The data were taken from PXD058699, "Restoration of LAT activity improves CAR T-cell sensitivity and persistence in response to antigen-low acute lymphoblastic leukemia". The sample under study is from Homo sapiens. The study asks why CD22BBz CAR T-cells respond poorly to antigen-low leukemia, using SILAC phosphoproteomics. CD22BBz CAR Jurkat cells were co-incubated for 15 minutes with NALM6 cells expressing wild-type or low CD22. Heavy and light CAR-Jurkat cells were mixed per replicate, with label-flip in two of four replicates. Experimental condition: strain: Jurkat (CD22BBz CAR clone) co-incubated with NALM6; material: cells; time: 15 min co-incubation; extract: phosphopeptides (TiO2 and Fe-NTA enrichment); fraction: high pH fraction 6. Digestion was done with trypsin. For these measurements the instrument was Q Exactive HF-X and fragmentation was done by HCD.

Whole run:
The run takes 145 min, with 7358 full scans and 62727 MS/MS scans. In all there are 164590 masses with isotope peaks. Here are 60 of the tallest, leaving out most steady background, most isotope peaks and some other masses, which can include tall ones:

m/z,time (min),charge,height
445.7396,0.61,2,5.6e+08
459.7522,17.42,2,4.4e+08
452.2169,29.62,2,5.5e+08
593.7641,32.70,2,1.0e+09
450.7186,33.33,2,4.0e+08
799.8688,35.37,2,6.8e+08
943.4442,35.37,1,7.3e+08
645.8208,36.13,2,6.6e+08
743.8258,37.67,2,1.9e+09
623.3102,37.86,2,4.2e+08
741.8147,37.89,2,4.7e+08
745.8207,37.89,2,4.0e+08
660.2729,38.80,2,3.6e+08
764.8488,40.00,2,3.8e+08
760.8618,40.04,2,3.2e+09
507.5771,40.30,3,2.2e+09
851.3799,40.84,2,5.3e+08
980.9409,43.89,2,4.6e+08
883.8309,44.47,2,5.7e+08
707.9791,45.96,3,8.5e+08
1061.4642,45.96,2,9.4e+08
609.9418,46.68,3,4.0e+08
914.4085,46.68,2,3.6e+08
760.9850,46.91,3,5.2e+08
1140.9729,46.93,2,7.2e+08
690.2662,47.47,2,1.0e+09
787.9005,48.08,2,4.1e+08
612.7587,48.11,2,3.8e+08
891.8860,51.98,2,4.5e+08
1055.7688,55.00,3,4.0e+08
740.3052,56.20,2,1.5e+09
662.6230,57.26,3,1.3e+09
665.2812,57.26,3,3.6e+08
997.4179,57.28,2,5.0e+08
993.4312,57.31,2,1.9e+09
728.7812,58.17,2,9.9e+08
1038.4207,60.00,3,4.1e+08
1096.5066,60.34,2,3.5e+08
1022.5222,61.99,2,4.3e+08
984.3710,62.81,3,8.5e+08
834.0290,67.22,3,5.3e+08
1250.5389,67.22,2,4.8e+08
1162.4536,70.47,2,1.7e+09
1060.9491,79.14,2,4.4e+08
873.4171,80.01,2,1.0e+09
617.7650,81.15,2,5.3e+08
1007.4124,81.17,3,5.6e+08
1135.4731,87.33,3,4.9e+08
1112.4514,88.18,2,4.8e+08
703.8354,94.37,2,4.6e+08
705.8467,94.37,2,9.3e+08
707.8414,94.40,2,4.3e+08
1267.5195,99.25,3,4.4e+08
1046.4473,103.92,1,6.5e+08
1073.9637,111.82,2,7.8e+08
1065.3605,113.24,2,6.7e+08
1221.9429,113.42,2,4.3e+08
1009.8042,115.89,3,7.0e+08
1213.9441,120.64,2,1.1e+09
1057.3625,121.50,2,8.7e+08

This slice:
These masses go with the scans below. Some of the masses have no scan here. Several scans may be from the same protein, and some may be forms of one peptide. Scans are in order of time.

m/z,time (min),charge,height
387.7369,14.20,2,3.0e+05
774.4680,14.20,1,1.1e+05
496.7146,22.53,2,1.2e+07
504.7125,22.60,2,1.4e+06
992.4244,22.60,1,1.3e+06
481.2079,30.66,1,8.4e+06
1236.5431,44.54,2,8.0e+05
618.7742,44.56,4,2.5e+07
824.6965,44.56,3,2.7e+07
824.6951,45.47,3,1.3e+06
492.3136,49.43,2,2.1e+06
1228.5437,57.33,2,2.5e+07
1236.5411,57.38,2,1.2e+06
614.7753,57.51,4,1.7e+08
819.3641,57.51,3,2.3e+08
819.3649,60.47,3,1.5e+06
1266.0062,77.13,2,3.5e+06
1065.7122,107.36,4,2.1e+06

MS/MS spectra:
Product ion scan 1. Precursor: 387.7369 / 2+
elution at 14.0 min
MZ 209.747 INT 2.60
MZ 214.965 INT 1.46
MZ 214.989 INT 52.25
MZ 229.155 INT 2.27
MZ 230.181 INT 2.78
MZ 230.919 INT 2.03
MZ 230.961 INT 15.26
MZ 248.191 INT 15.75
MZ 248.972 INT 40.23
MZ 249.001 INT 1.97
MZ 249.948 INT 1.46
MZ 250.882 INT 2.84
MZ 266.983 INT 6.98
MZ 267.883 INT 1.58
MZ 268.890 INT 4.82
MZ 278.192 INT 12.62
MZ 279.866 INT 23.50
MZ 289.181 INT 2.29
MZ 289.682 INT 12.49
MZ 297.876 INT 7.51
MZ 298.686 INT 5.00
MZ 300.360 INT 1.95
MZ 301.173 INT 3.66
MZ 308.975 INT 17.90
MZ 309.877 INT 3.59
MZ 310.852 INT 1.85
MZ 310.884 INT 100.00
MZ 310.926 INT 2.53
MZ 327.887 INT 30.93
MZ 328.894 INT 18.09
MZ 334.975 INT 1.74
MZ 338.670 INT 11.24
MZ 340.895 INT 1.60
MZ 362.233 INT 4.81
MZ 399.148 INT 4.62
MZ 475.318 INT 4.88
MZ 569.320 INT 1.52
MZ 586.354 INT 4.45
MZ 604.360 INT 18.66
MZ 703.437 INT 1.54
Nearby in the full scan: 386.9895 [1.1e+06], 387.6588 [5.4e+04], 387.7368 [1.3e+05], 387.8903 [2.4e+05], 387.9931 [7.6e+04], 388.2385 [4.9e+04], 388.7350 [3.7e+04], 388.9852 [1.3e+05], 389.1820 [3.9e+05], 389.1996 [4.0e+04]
Putative peptide: AVELNPK(+4)
Match confidence: 90%
From: Mitochondrial import receptor subunit TOM70 (TOMM70, O94826)
Labelled peaks: 248.191 = y2 | 362.233 = y3 | 475.318 = y4 | 604.360 = y5 | 230.181 = y2-H2O | 586.354 = y5-H2O

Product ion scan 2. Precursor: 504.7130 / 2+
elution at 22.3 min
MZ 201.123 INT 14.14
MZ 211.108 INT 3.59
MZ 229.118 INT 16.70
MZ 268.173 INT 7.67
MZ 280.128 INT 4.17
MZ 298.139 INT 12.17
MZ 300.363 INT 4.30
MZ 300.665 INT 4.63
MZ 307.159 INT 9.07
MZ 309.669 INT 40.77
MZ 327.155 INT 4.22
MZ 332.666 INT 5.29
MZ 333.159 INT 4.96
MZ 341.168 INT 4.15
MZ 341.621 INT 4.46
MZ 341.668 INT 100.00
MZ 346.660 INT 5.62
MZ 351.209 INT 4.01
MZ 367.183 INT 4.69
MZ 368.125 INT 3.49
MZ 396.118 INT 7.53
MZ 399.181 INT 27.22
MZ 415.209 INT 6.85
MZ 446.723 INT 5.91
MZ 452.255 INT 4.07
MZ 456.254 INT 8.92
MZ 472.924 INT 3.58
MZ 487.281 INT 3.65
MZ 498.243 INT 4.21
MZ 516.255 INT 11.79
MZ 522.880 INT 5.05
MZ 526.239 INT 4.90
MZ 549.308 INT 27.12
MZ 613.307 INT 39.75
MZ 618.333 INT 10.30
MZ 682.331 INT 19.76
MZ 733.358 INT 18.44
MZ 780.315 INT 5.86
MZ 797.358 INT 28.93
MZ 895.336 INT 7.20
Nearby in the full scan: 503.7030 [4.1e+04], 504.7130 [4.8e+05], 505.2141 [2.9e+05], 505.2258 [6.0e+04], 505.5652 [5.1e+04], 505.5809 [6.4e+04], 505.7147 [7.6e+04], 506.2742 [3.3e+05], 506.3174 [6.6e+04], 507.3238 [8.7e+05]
Putative peptide: LDS(ph)PTM(ox)SR(+6)
Match confidence: 99%
From: Sodium/hydrogen exchanger 1 (SLC9A1, P19634)
Labelled peaks: 268.173 = y2 | 415.209 = y3 | 516.255 = y4 | 613.307 = y5 | 307.159 = y5^2 | 780.315 = y6 | 895.336 = y7 | 229.118 = b2 | 396.118 = b3 | 351.209 = y3-CH4SO | 452.255 = y4-CH4SO | 498.243 = y4-H2O | 549.308 = y5-CH4SO | 682.331 = y6-H3PO4 | 341.668 = y6-H3PO4^2 | 797.358 = y7-H3PO4 | 399.181 = y7-H3PO4^2 | 211.108 = b2-H2O | 298.139 = b3-H3PO4 | 201.123 = a2 | 368.125 = a3

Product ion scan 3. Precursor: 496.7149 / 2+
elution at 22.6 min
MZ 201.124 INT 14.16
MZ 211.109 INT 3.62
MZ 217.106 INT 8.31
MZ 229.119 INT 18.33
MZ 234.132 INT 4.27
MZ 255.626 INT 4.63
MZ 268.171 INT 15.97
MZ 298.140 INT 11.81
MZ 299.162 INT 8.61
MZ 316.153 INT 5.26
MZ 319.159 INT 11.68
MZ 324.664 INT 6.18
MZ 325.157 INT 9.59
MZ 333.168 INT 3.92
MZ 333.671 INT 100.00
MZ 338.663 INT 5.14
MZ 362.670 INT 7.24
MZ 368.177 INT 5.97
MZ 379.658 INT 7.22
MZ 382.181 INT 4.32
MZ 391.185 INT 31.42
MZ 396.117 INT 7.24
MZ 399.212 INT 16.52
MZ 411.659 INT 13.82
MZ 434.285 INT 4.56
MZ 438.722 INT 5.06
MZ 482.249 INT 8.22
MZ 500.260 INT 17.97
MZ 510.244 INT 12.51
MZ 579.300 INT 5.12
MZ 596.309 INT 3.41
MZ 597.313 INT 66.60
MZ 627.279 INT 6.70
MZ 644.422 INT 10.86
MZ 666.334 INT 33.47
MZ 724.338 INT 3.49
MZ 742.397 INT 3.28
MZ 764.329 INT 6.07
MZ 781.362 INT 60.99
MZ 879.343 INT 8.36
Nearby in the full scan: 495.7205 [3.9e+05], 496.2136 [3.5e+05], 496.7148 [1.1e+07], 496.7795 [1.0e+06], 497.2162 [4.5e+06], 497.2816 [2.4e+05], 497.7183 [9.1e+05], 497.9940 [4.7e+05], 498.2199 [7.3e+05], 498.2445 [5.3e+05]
Against scan 2, this peptide measures about 16.00 Da lighter. Shared peaks include that scan's b2, b3 and y2. Moved by the same mass, divided by the ion's charge: that scan's y3 to 399.212, y4 to 500.260, y5 to 597.313, y5^2 to 299.162, y7 to 879.343.
Putative peptide: LDS(ph)PTMSR(+6)
Match confidence: 99%
From: Sodium/hydrogen exchanger 1 (SLC9A1, P19634)
Labelled peaks: 268.171 = y2 | 399.212 = y3 | 500.260 = y4 | 597.313 = y5 | 299.162 = y5^2 | 879.343 = y7 | 229.119 = b2 | 396.117 = b3 | 482.249 = y4-H2O | 579.300 = y5-H2O | 666.334 = y6-H3PO4 | 333.671 = y6-H3PO4^2 | 781.362 = y7-H3PO4 | 391.185 = y7-H3PO4^2 | 211.109 = b2-H2O | 298.140 = b3-H3PO4 | 627.279 = b6-H3PO4 | 201.124 = a2

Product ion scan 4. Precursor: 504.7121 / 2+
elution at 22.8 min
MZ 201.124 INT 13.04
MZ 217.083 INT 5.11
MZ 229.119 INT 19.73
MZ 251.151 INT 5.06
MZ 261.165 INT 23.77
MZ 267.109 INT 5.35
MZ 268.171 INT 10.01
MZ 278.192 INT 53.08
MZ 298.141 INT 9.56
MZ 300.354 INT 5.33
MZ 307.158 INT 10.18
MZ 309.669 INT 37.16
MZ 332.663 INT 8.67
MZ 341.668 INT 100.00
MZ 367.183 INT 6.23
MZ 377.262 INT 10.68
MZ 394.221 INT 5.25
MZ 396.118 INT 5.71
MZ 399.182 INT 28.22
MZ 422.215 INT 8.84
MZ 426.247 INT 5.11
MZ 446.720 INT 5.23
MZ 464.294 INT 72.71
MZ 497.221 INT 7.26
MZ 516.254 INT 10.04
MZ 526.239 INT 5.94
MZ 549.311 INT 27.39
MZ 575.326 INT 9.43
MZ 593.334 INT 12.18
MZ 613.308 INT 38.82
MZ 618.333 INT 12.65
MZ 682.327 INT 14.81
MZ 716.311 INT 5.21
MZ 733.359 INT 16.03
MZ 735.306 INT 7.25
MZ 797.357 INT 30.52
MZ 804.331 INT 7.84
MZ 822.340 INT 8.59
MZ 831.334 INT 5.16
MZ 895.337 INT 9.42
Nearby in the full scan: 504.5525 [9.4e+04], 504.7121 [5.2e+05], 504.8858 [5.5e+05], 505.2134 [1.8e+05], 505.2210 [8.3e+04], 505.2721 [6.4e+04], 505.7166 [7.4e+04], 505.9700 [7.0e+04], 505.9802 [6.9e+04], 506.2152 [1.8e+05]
The same precursor as scan 2 and at about the same time. Recurring here: scan 2's b2, b3, y2, y4, y5, y5^2 and y7.
Putative peptide: LDS(ph)PTM(ox)SR(+6)
Match confidence: 99%
From: Sodium/hydrogen exchanger 1 (SLC9A1, P19634)
Labelled peaks: 268.171 = y2 | 516.254 = y4 | 613.308 = y5 | 307.158 = y5^2 | 895.337 = y7 | 229.119 = b2 | 396.118 = b3 | 549.311 = y5-CH4SO | 682.327 = y6-H3PO4 | 716.311 = y6-CH4SO | 341.668 = y6-H3PO4^2 | 797.357 = y7-H3PO4 | 831.334 = y7-CH4SO | 399.182 = y7-H3PO4^2 | 298.141 = b3-H3PO4 | 201.124 = a2

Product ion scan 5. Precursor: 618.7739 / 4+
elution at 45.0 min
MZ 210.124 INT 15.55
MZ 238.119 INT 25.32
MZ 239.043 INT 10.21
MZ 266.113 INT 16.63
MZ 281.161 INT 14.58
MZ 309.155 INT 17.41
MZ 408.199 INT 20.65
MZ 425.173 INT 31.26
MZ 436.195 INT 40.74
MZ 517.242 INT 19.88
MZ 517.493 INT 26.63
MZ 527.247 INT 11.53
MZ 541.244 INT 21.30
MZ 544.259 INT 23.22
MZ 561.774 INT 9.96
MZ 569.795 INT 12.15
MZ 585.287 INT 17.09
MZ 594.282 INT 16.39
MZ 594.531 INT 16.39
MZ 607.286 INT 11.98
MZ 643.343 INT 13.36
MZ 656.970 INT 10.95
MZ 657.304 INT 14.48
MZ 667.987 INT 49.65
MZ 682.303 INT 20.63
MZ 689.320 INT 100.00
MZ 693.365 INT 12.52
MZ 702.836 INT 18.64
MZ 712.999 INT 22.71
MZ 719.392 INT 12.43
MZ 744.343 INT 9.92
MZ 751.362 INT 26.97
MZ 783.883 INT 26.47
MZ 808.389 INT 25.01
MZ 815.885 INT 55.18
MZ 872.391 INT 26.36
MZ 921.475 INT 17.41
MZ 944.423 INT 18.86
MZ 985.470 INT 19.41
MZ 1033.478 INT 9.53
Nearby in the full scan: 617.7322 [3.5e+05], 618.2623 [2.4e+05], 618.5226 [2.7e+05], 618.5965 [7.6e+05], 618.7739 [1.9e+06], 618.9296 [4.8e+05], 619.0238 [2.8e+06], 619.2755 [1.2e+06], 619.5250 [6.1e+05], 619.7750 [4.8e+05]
Putative peptide: AS(ph)PAPGSGHPEGPGAHLDM(ox)NSLDR(+6)
Match confidence: 90%
From: Mitochondrial import receptor subunit TOM70 (TOMM70, O94826)
Labelled peaks: 872.391 = y7 | 985.470 = y8 | 561.774 = y9^2 | 702.836 = y13^2 | 815.885 = y15^2 | 544.259 = y15^3 | 656.970 = y19^3 | 1033.478 = y20^2 | 689.320 = y20^3 | 712.999 = y21^3 | 239.043 = b2 | 693.365 = y6-CH4SO | 808.389 = y7-CH4SO | 921.475 = y8-CH4SO | 783.883 = y15-CH4SO^2 | 238.119 = b3-H3PO4 | 309.155 = b4-H3PO4 | 607.286 = b8-H3PO4 | 744.343 = b9-H3PO4 | 594.282 = p-H3PO4^4 | 436.195 = int(PGSGH) | 594.531 = p-H3PO4^4 isotope | 657.304 = y19^3 isotope

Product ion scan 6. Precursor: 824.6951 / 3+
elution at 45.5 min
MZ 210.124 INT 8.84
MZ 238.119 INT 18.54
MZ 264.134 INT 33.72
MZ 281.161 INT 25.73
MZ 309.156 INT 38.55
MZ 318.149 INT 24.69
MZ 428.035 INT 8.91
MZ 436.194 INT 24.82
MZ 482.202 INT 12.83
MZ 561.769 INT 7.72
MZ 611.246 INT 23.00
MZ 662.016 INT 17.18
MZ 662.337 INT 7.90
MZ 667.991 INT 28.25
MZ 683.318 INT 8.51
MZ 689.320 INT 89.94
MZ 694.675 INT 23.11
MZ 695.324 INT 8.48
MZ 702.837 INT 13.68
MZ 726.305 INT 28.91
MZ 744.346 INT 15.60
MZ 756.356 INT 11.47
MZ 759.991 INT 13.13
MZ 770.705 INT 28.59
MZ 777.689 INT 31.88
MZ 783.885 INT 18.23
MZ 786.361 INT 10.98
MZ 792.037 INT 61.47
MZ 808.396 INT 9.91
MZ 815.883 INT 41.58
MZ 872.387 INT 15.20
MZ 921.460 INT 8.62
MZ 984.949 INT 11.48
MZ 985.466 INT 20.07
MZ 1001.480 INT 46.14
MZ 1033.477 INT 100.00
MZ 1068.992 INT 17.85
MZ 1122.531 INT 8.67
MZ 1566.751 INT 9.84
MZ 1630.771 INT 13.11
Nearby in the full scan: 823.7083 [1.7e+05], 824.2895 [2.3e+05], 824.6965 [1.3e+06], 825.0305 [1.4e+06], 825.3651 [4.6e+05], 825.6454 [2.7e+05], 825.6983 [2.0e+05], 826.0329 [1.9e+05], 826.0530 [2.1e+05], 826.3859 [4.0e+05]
Same neutral mass as scan 5, in a different charge state and at about the same time. Recurring here: that scan's y7, y8, y9^2, y13^2, y15^2 and y20^2.
Putative peptide: AS(ph)PAPGSGHPEGPGAHLDM(ox)NSLDR(+6)
Match confidence: 90%
From: Mitochondrial import receptor subunit TOM70 (TOMM70, O94826)
Labelled peaks: 872.387 = y7 | 985.466 = y8 | 1122.531 = y9 | 561.769 = y9^2 | 702.837 = y13^2 | 1630.771 = y15 | 815.883 = y15^2 | 984.949 = y19^2 | 1033.477 = y20^2 | 1068.992 = y21^2 | 1566.751 = y15-CH4SO | 783.885 = y15-CH4SO^2 | 1001.480 = y20-CH4SO^2 | 238.119 = b3-H3PO4 | 309.156 = b4-H3PO4 | 744.346 = b9-H3PO4 | 695.324 = b16-H3PO4^2 | 792.037 = p-H3PO4^3 | 436.194 = int(PGSGH)

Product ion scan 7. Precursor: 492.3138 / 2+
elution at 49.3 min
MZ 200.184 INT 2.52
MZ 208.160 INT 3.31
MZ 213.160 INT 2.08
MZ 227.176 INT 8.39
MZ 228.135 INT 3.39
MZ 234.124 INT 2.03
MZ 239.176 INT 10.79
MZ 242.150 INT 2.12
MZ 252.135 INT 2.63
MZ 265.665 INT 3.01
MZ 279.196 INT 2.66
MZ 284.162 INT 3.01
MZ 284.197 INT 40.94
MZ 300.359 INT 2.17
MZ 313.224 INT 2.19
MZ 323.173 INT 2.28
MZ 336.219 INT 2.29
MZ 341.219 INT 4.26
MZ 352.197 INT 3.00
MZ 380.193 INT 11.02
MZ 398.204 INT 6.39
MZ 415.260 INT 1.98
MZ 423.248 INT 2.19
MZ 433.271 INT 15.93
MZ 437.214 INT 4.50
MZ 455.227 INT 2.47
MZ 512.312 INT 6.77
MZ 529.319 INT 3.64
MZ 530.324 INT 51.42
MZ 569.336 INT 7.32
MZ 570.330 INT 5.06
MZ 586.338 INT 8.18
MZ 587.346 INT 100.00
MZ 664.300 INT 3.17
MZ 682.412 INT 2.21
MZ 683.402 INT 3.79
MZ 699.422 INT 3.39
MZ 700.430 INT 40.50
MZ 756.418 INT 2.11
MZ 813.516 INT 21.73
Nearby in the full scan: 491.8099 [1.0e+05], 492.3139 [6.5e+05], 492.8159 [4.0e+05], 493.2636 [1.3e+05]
Putative peptide: AVLLGPPGAGK(+4)
Match confidence: 99%
From: Adenylate kinase 2, mitochondrial (AK2, P54819)
Labelled peaks: 208.160 = y2 | 279.196 = y3 | 336.219 = y4 | 433.271 = y5 | 530.324 = y6 | 265.665 = y6^2 | 587.346 = y7 | 700.430 = y8 | 813.516 = y9 | 284.197 = b3 | 683.402 = y8-NH3 | 213.160 = int(VL) | 227.176 = int(LL) | 252.135 = int(GPP) | 323.173 = int(PPGA) | 380.193 = int(PPGAG)

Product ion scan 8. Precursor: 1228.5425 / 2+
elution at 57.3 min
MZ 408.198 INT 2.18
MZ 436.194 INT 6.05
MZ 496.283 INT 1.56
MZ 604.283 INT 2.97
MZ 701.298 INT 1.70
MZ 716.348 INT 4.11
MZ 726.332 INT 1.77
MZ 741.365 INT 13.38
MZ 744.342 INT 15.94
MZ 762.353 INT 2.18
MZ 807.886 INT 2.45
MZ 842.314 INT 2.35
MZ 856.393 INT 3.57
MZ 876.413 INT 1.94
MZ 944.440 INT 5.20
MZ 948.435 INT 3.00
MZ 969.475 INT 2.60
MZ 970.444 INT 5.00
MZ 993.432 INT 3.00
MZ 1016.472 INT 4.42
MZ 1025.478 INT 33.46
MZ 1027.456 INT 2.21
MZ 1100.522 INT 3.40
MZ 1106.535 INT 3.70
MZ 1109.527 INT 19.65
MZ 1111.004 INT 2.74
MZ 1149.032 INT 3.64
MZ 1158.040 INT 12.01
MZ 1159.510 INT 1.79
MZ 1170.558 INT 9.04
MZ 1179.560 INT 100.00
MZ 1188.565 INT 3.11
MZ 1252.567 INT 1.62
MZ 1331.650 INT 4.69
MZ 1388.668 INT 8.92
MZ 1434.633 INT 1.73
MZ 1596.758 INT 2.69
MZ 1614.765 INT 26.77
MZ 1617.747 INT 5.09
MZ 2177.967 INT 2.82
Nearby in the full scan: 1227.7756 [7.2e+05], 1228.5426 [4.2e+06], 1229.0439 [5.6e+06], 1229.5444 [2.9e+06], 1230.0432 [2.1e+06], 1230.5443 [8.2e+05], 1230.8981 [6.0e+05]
Relative to scan 6, this peptide measures about 15.99 Da lighter. Moved by the same mass, divided by the ion's charge: scan 6's y7 to 856.393, y8 to 969.475, y9 to 1106.535, y15 to 1614.765, y15^2 to 807.886.
Putative peptide: AS(ph)PAPGSGHPEGPGAHLDMNSLDR(+6)
Match confidence: 98%
From: Mitochondrial import receptor subunit TOM70 (TOMM70, O94826)
Labelled peaks: 496.283 = y4 | 741.365 = y6 | 856.393 = y7 | 969.475 = y8 | 1106.535 = y9 | 1331.650 = y12 | 1388.668 = y13 | 1614.765 = y15 | 807.886 = y15^2 | 876.413 = y16^2 | 948.435 = y18^2 | 1025.478 = y20^2 | 1109.527 = y22^2 | 842.314 = b9 | 1596.758 = y15-H2O | 1016.472 = y20-H2O^2 | 1100.522 = y22-H2O^2 | 744.342 = b9-H3PO4 | 970.444 = b11-H3PO4 | 1027.456 = b12-H3PO4 | 1252.567 = b15-H3PO4 | 1617.747 = b18-H3PO4 | 2177.967 = b23-H3PO4 | 1179.560 = p-H3PO4^2 | 436.194 = int(PGSGH)

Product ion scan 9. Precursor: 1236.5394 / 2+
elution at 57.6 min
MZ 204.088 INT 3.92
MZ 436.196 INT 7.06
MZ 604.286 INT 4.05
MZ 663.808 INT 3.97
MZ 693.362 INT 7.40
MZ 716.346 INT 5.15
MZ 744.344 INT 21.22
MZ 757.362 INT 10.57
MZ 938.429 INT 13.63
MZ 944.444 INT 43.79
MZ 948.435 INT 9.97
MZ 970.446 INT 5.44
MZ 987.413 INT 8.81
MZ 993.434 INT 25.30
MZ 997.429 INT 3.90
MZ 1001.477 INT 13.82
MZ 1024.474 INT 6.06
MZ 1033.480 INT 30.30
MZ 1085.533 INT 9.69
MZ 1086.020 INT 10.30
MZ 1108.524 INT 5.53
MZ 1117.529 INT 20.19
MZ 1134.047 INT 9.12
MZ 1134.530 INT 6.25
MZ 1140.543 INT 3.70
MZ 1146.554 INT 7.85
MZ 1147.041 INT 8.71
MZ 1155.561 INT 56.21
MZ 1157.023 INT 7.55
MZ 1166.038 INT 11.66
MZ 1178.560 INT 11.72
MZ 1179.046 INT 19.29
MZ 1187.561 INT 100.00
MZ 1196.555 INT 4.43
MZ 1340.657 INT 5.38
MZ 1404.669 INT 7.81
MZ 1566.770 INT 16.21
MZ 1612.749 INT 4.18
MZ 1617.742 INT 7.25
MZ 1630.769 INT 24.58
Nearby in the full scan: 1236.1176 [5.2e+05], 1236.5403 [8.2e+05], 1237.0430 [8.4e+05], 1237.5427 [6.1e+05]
Compared with scan 8, this peptide measures about 15.99 Da heavier. Moved by the same mass, divided by the ion's charge: that scan's y6 to 757.362, y13 to 1404.669, y15 to 1630.769, y20^2 to 1033.480, y22^2 to 1117.529.
Putative peptide: AS(ph)PAPGSGHPEGPGAHLDM(ox)NSLDR(+6)
Match confidence: 60%
From: Mitochondrial import receptor subunit TOM70 (TOMM70, O94826), if the peptide is right
Labelled peaks: 757.362 = y6 | 1404.669 = y13 | 1630.769 = y15 | 1033.480 = y20^2 | 1117.529 = y22^2 | 693.362 = y6-CH4SO | 1566.770 = y15-CH4SO | 1612.749 = y15-H2O | 1001.477 = y20-CH4SO^2 | 1024.474 = y20-H2O^2 | 1085.533 = y22-CH4SO^2 | 1108.524 = y22-H2O^2 | 744.344 = b9-H3PO4 | 970.446 = b11-H3PO4 | 1617.742 = b18-H3PO4 | 1187.561 = p-H3PO4^2 | 436.196 = int(PGSGH)

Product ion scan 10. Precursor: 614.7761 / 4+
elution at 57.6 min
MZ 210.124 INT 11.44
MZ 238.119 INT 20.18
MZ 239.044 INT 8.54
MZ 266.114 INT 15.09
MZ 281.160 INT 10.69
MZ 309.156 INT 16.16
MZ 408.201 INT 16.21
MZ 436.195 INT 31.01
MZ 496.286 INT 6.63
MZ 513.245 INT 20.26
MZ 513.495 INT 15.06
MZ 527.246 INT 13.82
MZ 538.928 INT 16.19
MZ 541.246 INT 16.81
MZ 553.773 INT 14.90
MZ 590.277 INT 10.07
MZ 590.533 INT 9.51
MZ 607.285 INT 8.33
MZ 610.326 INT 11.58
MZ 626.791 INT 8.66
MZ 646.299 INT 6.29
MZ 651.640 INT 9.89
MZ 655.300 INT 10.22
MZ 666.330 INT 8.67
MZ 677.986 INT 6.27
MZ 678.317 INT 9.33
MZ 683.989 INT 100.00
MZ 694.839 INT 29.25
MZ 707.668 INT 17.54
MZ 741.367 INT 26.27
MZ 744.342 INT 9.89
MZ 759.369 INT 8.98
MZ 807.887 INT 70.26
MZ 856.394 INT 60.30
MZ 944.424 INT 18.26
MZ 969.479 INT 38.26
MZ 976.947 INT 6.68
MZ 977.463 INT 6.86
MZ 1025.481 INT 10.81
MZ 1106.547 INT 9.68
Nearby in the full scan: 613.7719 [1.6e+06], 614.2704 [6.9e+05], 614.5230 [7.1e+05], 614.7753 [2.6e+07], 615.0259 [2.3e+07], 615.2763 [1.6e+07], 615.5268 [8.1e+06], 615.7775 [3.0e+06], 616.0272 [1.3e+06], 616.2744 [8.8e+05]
Same neutral mass as scan 8, in a different charge state and at about the same time. The peaks in common include that scan's y4, y6, y7, y8, y9, y15^2 and y20^2.
Putative peptide: AS(ph)PAPGSGHPEGPGAHLDMNSLDR(+6)
Match confidence: 99%
From: Mitochondrial import receptor subunit TOM70 (TOMM70, O94826)
Labelled peaks: 496.286 = y4 | 610.326 = y5 | 741.367 = y6 | 856.394 = y7 | 969.479 = y8 | 1106.547 = y9 | 553.773 = y9^2 | 666.330 = y12^2 | 694.839 = y13^2 | 807.887 = y15^2 | 538.928 = y15^3 | 976.947 = y19^2 | 651.640 = y19^3 | 1025.481 = y20^2 | 683.989 = y20^3 | 707.668 = y21^3 | 239.044 = b2 | 238.119 = b3-H3PO4 | 309.156 = b4-H3PO4 | 607.285 = b8-H3PO4 | 744.342 = b9-H3PO4 | 626.791 = b15-H3PO4^2 | 590.277 = p-H3PO4^4 | 436.195 = int(PGSGH) | 590.533 = p-H3PO4^4 isotope

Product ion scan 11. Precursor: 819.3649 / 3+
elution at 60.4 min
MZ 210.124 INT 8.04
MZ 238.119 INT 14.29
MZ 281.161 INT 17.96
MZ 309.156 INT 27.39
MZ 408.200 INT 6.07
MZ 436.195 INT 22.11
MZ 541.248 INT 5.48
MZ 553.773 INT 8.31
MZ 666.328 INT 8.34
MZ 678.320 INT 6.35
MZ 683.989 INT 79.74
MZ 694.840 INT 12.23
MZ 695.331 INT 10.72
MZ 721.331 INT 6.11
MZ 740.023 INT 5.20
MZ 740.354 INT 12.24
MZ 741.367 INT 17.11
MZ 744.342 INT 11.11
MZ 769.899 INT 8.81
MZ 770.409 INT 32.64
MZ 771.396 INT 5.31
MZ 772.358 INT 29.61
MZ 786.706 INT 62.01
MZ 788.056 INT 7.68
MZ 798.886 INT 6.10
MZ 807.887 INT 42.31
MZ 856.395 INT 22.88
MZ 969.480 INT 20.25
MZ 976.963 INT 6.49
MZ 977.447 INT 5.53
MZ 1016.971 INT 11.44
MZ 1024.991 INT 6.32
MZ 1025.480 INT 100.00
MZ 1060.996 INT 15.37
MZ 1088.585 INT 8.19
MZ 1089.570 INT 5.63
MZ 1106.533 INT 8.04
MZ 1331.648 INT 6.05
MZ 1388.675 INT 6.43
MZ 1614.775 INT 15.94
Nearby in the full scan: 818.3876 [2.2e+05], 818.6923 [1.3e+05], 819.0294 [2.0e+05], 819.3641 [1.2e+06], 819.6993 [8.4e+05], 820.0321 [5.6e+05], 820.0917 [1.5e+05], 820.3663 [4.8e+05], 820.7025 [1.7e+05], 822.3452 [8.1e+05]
The same neutral mass as scan 8, at another charge, but 3 min later. The peaks in common include scan 8's y7, y8, y9, y12, y13, y15, y15^2 and y20^2.
Putative peptide: AS(ph)PAPGSGHPEGPGAHLDMNSLDR(+6)
Match confidence: 90%
From: Mitochondrial import receptor subunit TOM70 (TOMM70, O94826)
Labelled peaks: 741.367 = y6 | 856.395 = y7 | 969.480 = y8 | 1106.533 = y9 | 553.773 = y9^2 | 1331.648 = y12 | 666.328 = y12^2 | 1388.675 = y13 | 694.840 = y13^2 | 1614.775 = y15 | 807.887 = y15^2 | 976.963 = y19^2 | 1025.480 = y20^2 | 1060.996 = y21^2 | 740.023 = y22^3 | 798.886 = y15-H2O^2 | 1016.971 = y20-NH3^2 | 238.119 = b3-H3PO4 | 309.156 = b4-H3PO4 | 744.342 = b9-H3PO4 | 786.706 = p-H3PO4^3 | 436.195 = int(PGSGH) | 740.354 = y22^3 isotope

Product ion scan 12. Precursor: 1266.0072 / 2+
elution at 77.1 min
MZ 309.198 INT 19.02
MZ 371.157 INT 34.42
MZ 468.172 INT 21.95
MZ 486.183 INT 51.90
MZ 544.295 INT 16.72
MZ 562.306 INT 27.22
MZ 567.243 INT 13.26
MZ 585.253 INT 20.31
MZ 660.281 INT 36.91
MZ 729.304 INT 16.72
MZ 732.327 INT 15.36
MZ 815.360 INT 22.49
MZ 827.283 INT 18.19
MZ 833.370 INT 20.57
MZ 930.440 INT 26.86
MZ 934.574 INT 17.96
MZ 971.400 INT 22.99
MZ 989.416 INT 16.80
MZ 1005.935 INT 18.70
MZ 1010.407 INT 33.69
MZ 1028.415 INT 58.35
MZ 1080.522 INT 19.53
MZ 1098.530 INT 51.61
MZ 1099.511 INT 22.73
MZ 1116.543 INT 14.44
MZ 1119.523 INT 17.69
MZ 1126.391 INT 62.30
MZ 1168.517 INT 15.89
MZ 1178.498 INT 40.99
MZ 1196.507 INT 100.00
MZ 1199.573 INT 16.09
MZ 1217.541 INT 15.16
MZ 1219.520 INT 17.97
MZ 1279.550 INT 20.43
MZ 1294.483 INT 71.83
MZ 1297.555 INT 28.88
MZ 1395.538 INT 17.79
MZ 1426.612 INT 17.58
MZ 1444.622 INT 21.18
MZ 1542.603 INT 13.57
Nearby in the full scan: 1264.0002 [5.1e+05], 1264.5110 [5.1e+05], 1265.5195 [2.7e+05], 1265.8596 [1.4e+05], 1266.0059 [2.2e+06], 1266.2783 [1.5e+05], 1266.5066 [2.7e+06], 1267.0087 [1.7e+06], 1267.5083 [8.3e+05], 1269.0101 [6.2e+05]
Putative peptide: ETSSPGTDDVFTPAPSDS(ph)PS(ph)SQR(+6)
Match confidence: 85%
From: Sodium/hydrogen exchanger 1 (SLC9A1, P19634)
Labelled peaks: 309.198 = y2 | 827.283 = y6 | 1126.391 = y9 | 1294.483 = y11 | 1395.538 = y12 | 1542.603 = y13 | 660.281 = b7 | 989.416 = b10 | 562.306 = y5-H3PO4 | 729.304 = y6-H3PO4 | 1028.415 = y9-H3PO4 | 1196.507 = y11-H3PO4 | 1297.555 = y12-H3PO4 | 1444.622 = y13-H3PO4 | 971.400 = b10-H2O | 1219.520 = b12-H2O | 371.157 = int(PGTD) | 486.183 = int(PGTDD) | 585.253 = int(PGTDDV)

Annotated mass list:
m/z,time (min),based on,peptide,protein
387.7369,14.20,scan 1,AVELNPK(+4),TOMM70
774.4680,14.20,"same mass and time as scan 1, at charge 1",AVELNPK(+4),TOMM70
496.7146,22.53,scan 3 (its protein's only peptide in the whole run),LDS(ph)PTMSR(+6),SLC9A1 (rests on one peptide)
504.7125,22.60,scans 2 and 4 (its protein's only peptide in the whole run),LDS(ph)PTM(ox)SR(+6),SLC9A1 (rests on one peptide)
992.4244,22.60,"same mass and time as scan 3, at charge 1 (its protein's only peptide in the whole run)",LDS(ph)PTMSR(+6),SLC9A1 (rests on one peptide)
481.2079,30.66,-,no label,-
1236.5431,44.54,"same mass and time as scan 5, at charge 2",AS(ph)PAPGSGHPEGPGAHLDM(ox)NSLDR(+6),TOMM70
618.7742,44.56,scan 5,AS(ph)PAPGSGHPEGPGAHLDM(ox)NSLDR(+6),TOMM70
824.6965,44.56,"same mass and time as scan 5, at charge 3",AS(ph)PAPGSGHPEGPGAHLDM(ox)NSLDR(+6),TOMM70
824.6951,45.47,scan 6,AS(ph)PAPGSGHPEGPGAHLDM(ox)NSLDR(+6),TOMM70
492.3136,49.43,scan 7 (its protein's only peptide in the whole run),AVLLGPPGAGK(+4),AK2 (rests on one peptide)
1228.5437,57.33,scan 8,AS(ph)PAPGSGHPEGPGAHLDMNSLDR(+6),TOMM70
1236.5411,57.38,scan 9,AS(ph)PAPGSGHPEGPGAHLDM(ox)NSLDR(+6) (uncertain),"TOMM70, if the peptide is right"
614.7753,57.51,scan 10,AS(ph)PAPGSGHPEGPGAHLDMNSLDR(+6),TOMM70
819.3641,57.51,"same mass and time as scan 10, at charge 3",AS(ph)PAPGSGHPEGPGAHLDMNSLDR(+6),TOMM70
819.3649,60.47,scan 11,AS(ph)PAPGSGHPEGPGAHLDMNSLDR(+6),TOMM70
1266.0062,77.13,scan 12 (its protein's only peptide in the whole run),ETSSPGTDDVFTPAPSDS(ph)PS(ph)SQR(+6),SLC9A1 (rests on one peptide)
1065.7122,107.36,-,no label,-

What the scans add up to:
- Scans 1, 5, 6, 8, 10 and 11: 2 peptides of Mitochondrial import receptor subunit TOM70 (TOMM70, O94826). These scans cover residues 90-113 and 179-185 of its 608 residues. Scan 9 may belong here too.
- Scans 2, 3, 4 and 12: 2 peptides of Sodium/hydrogen exchanger 1 (SLC9A1, P19634). These scans cover residues 691-698 and 768-790 of its 815 residues.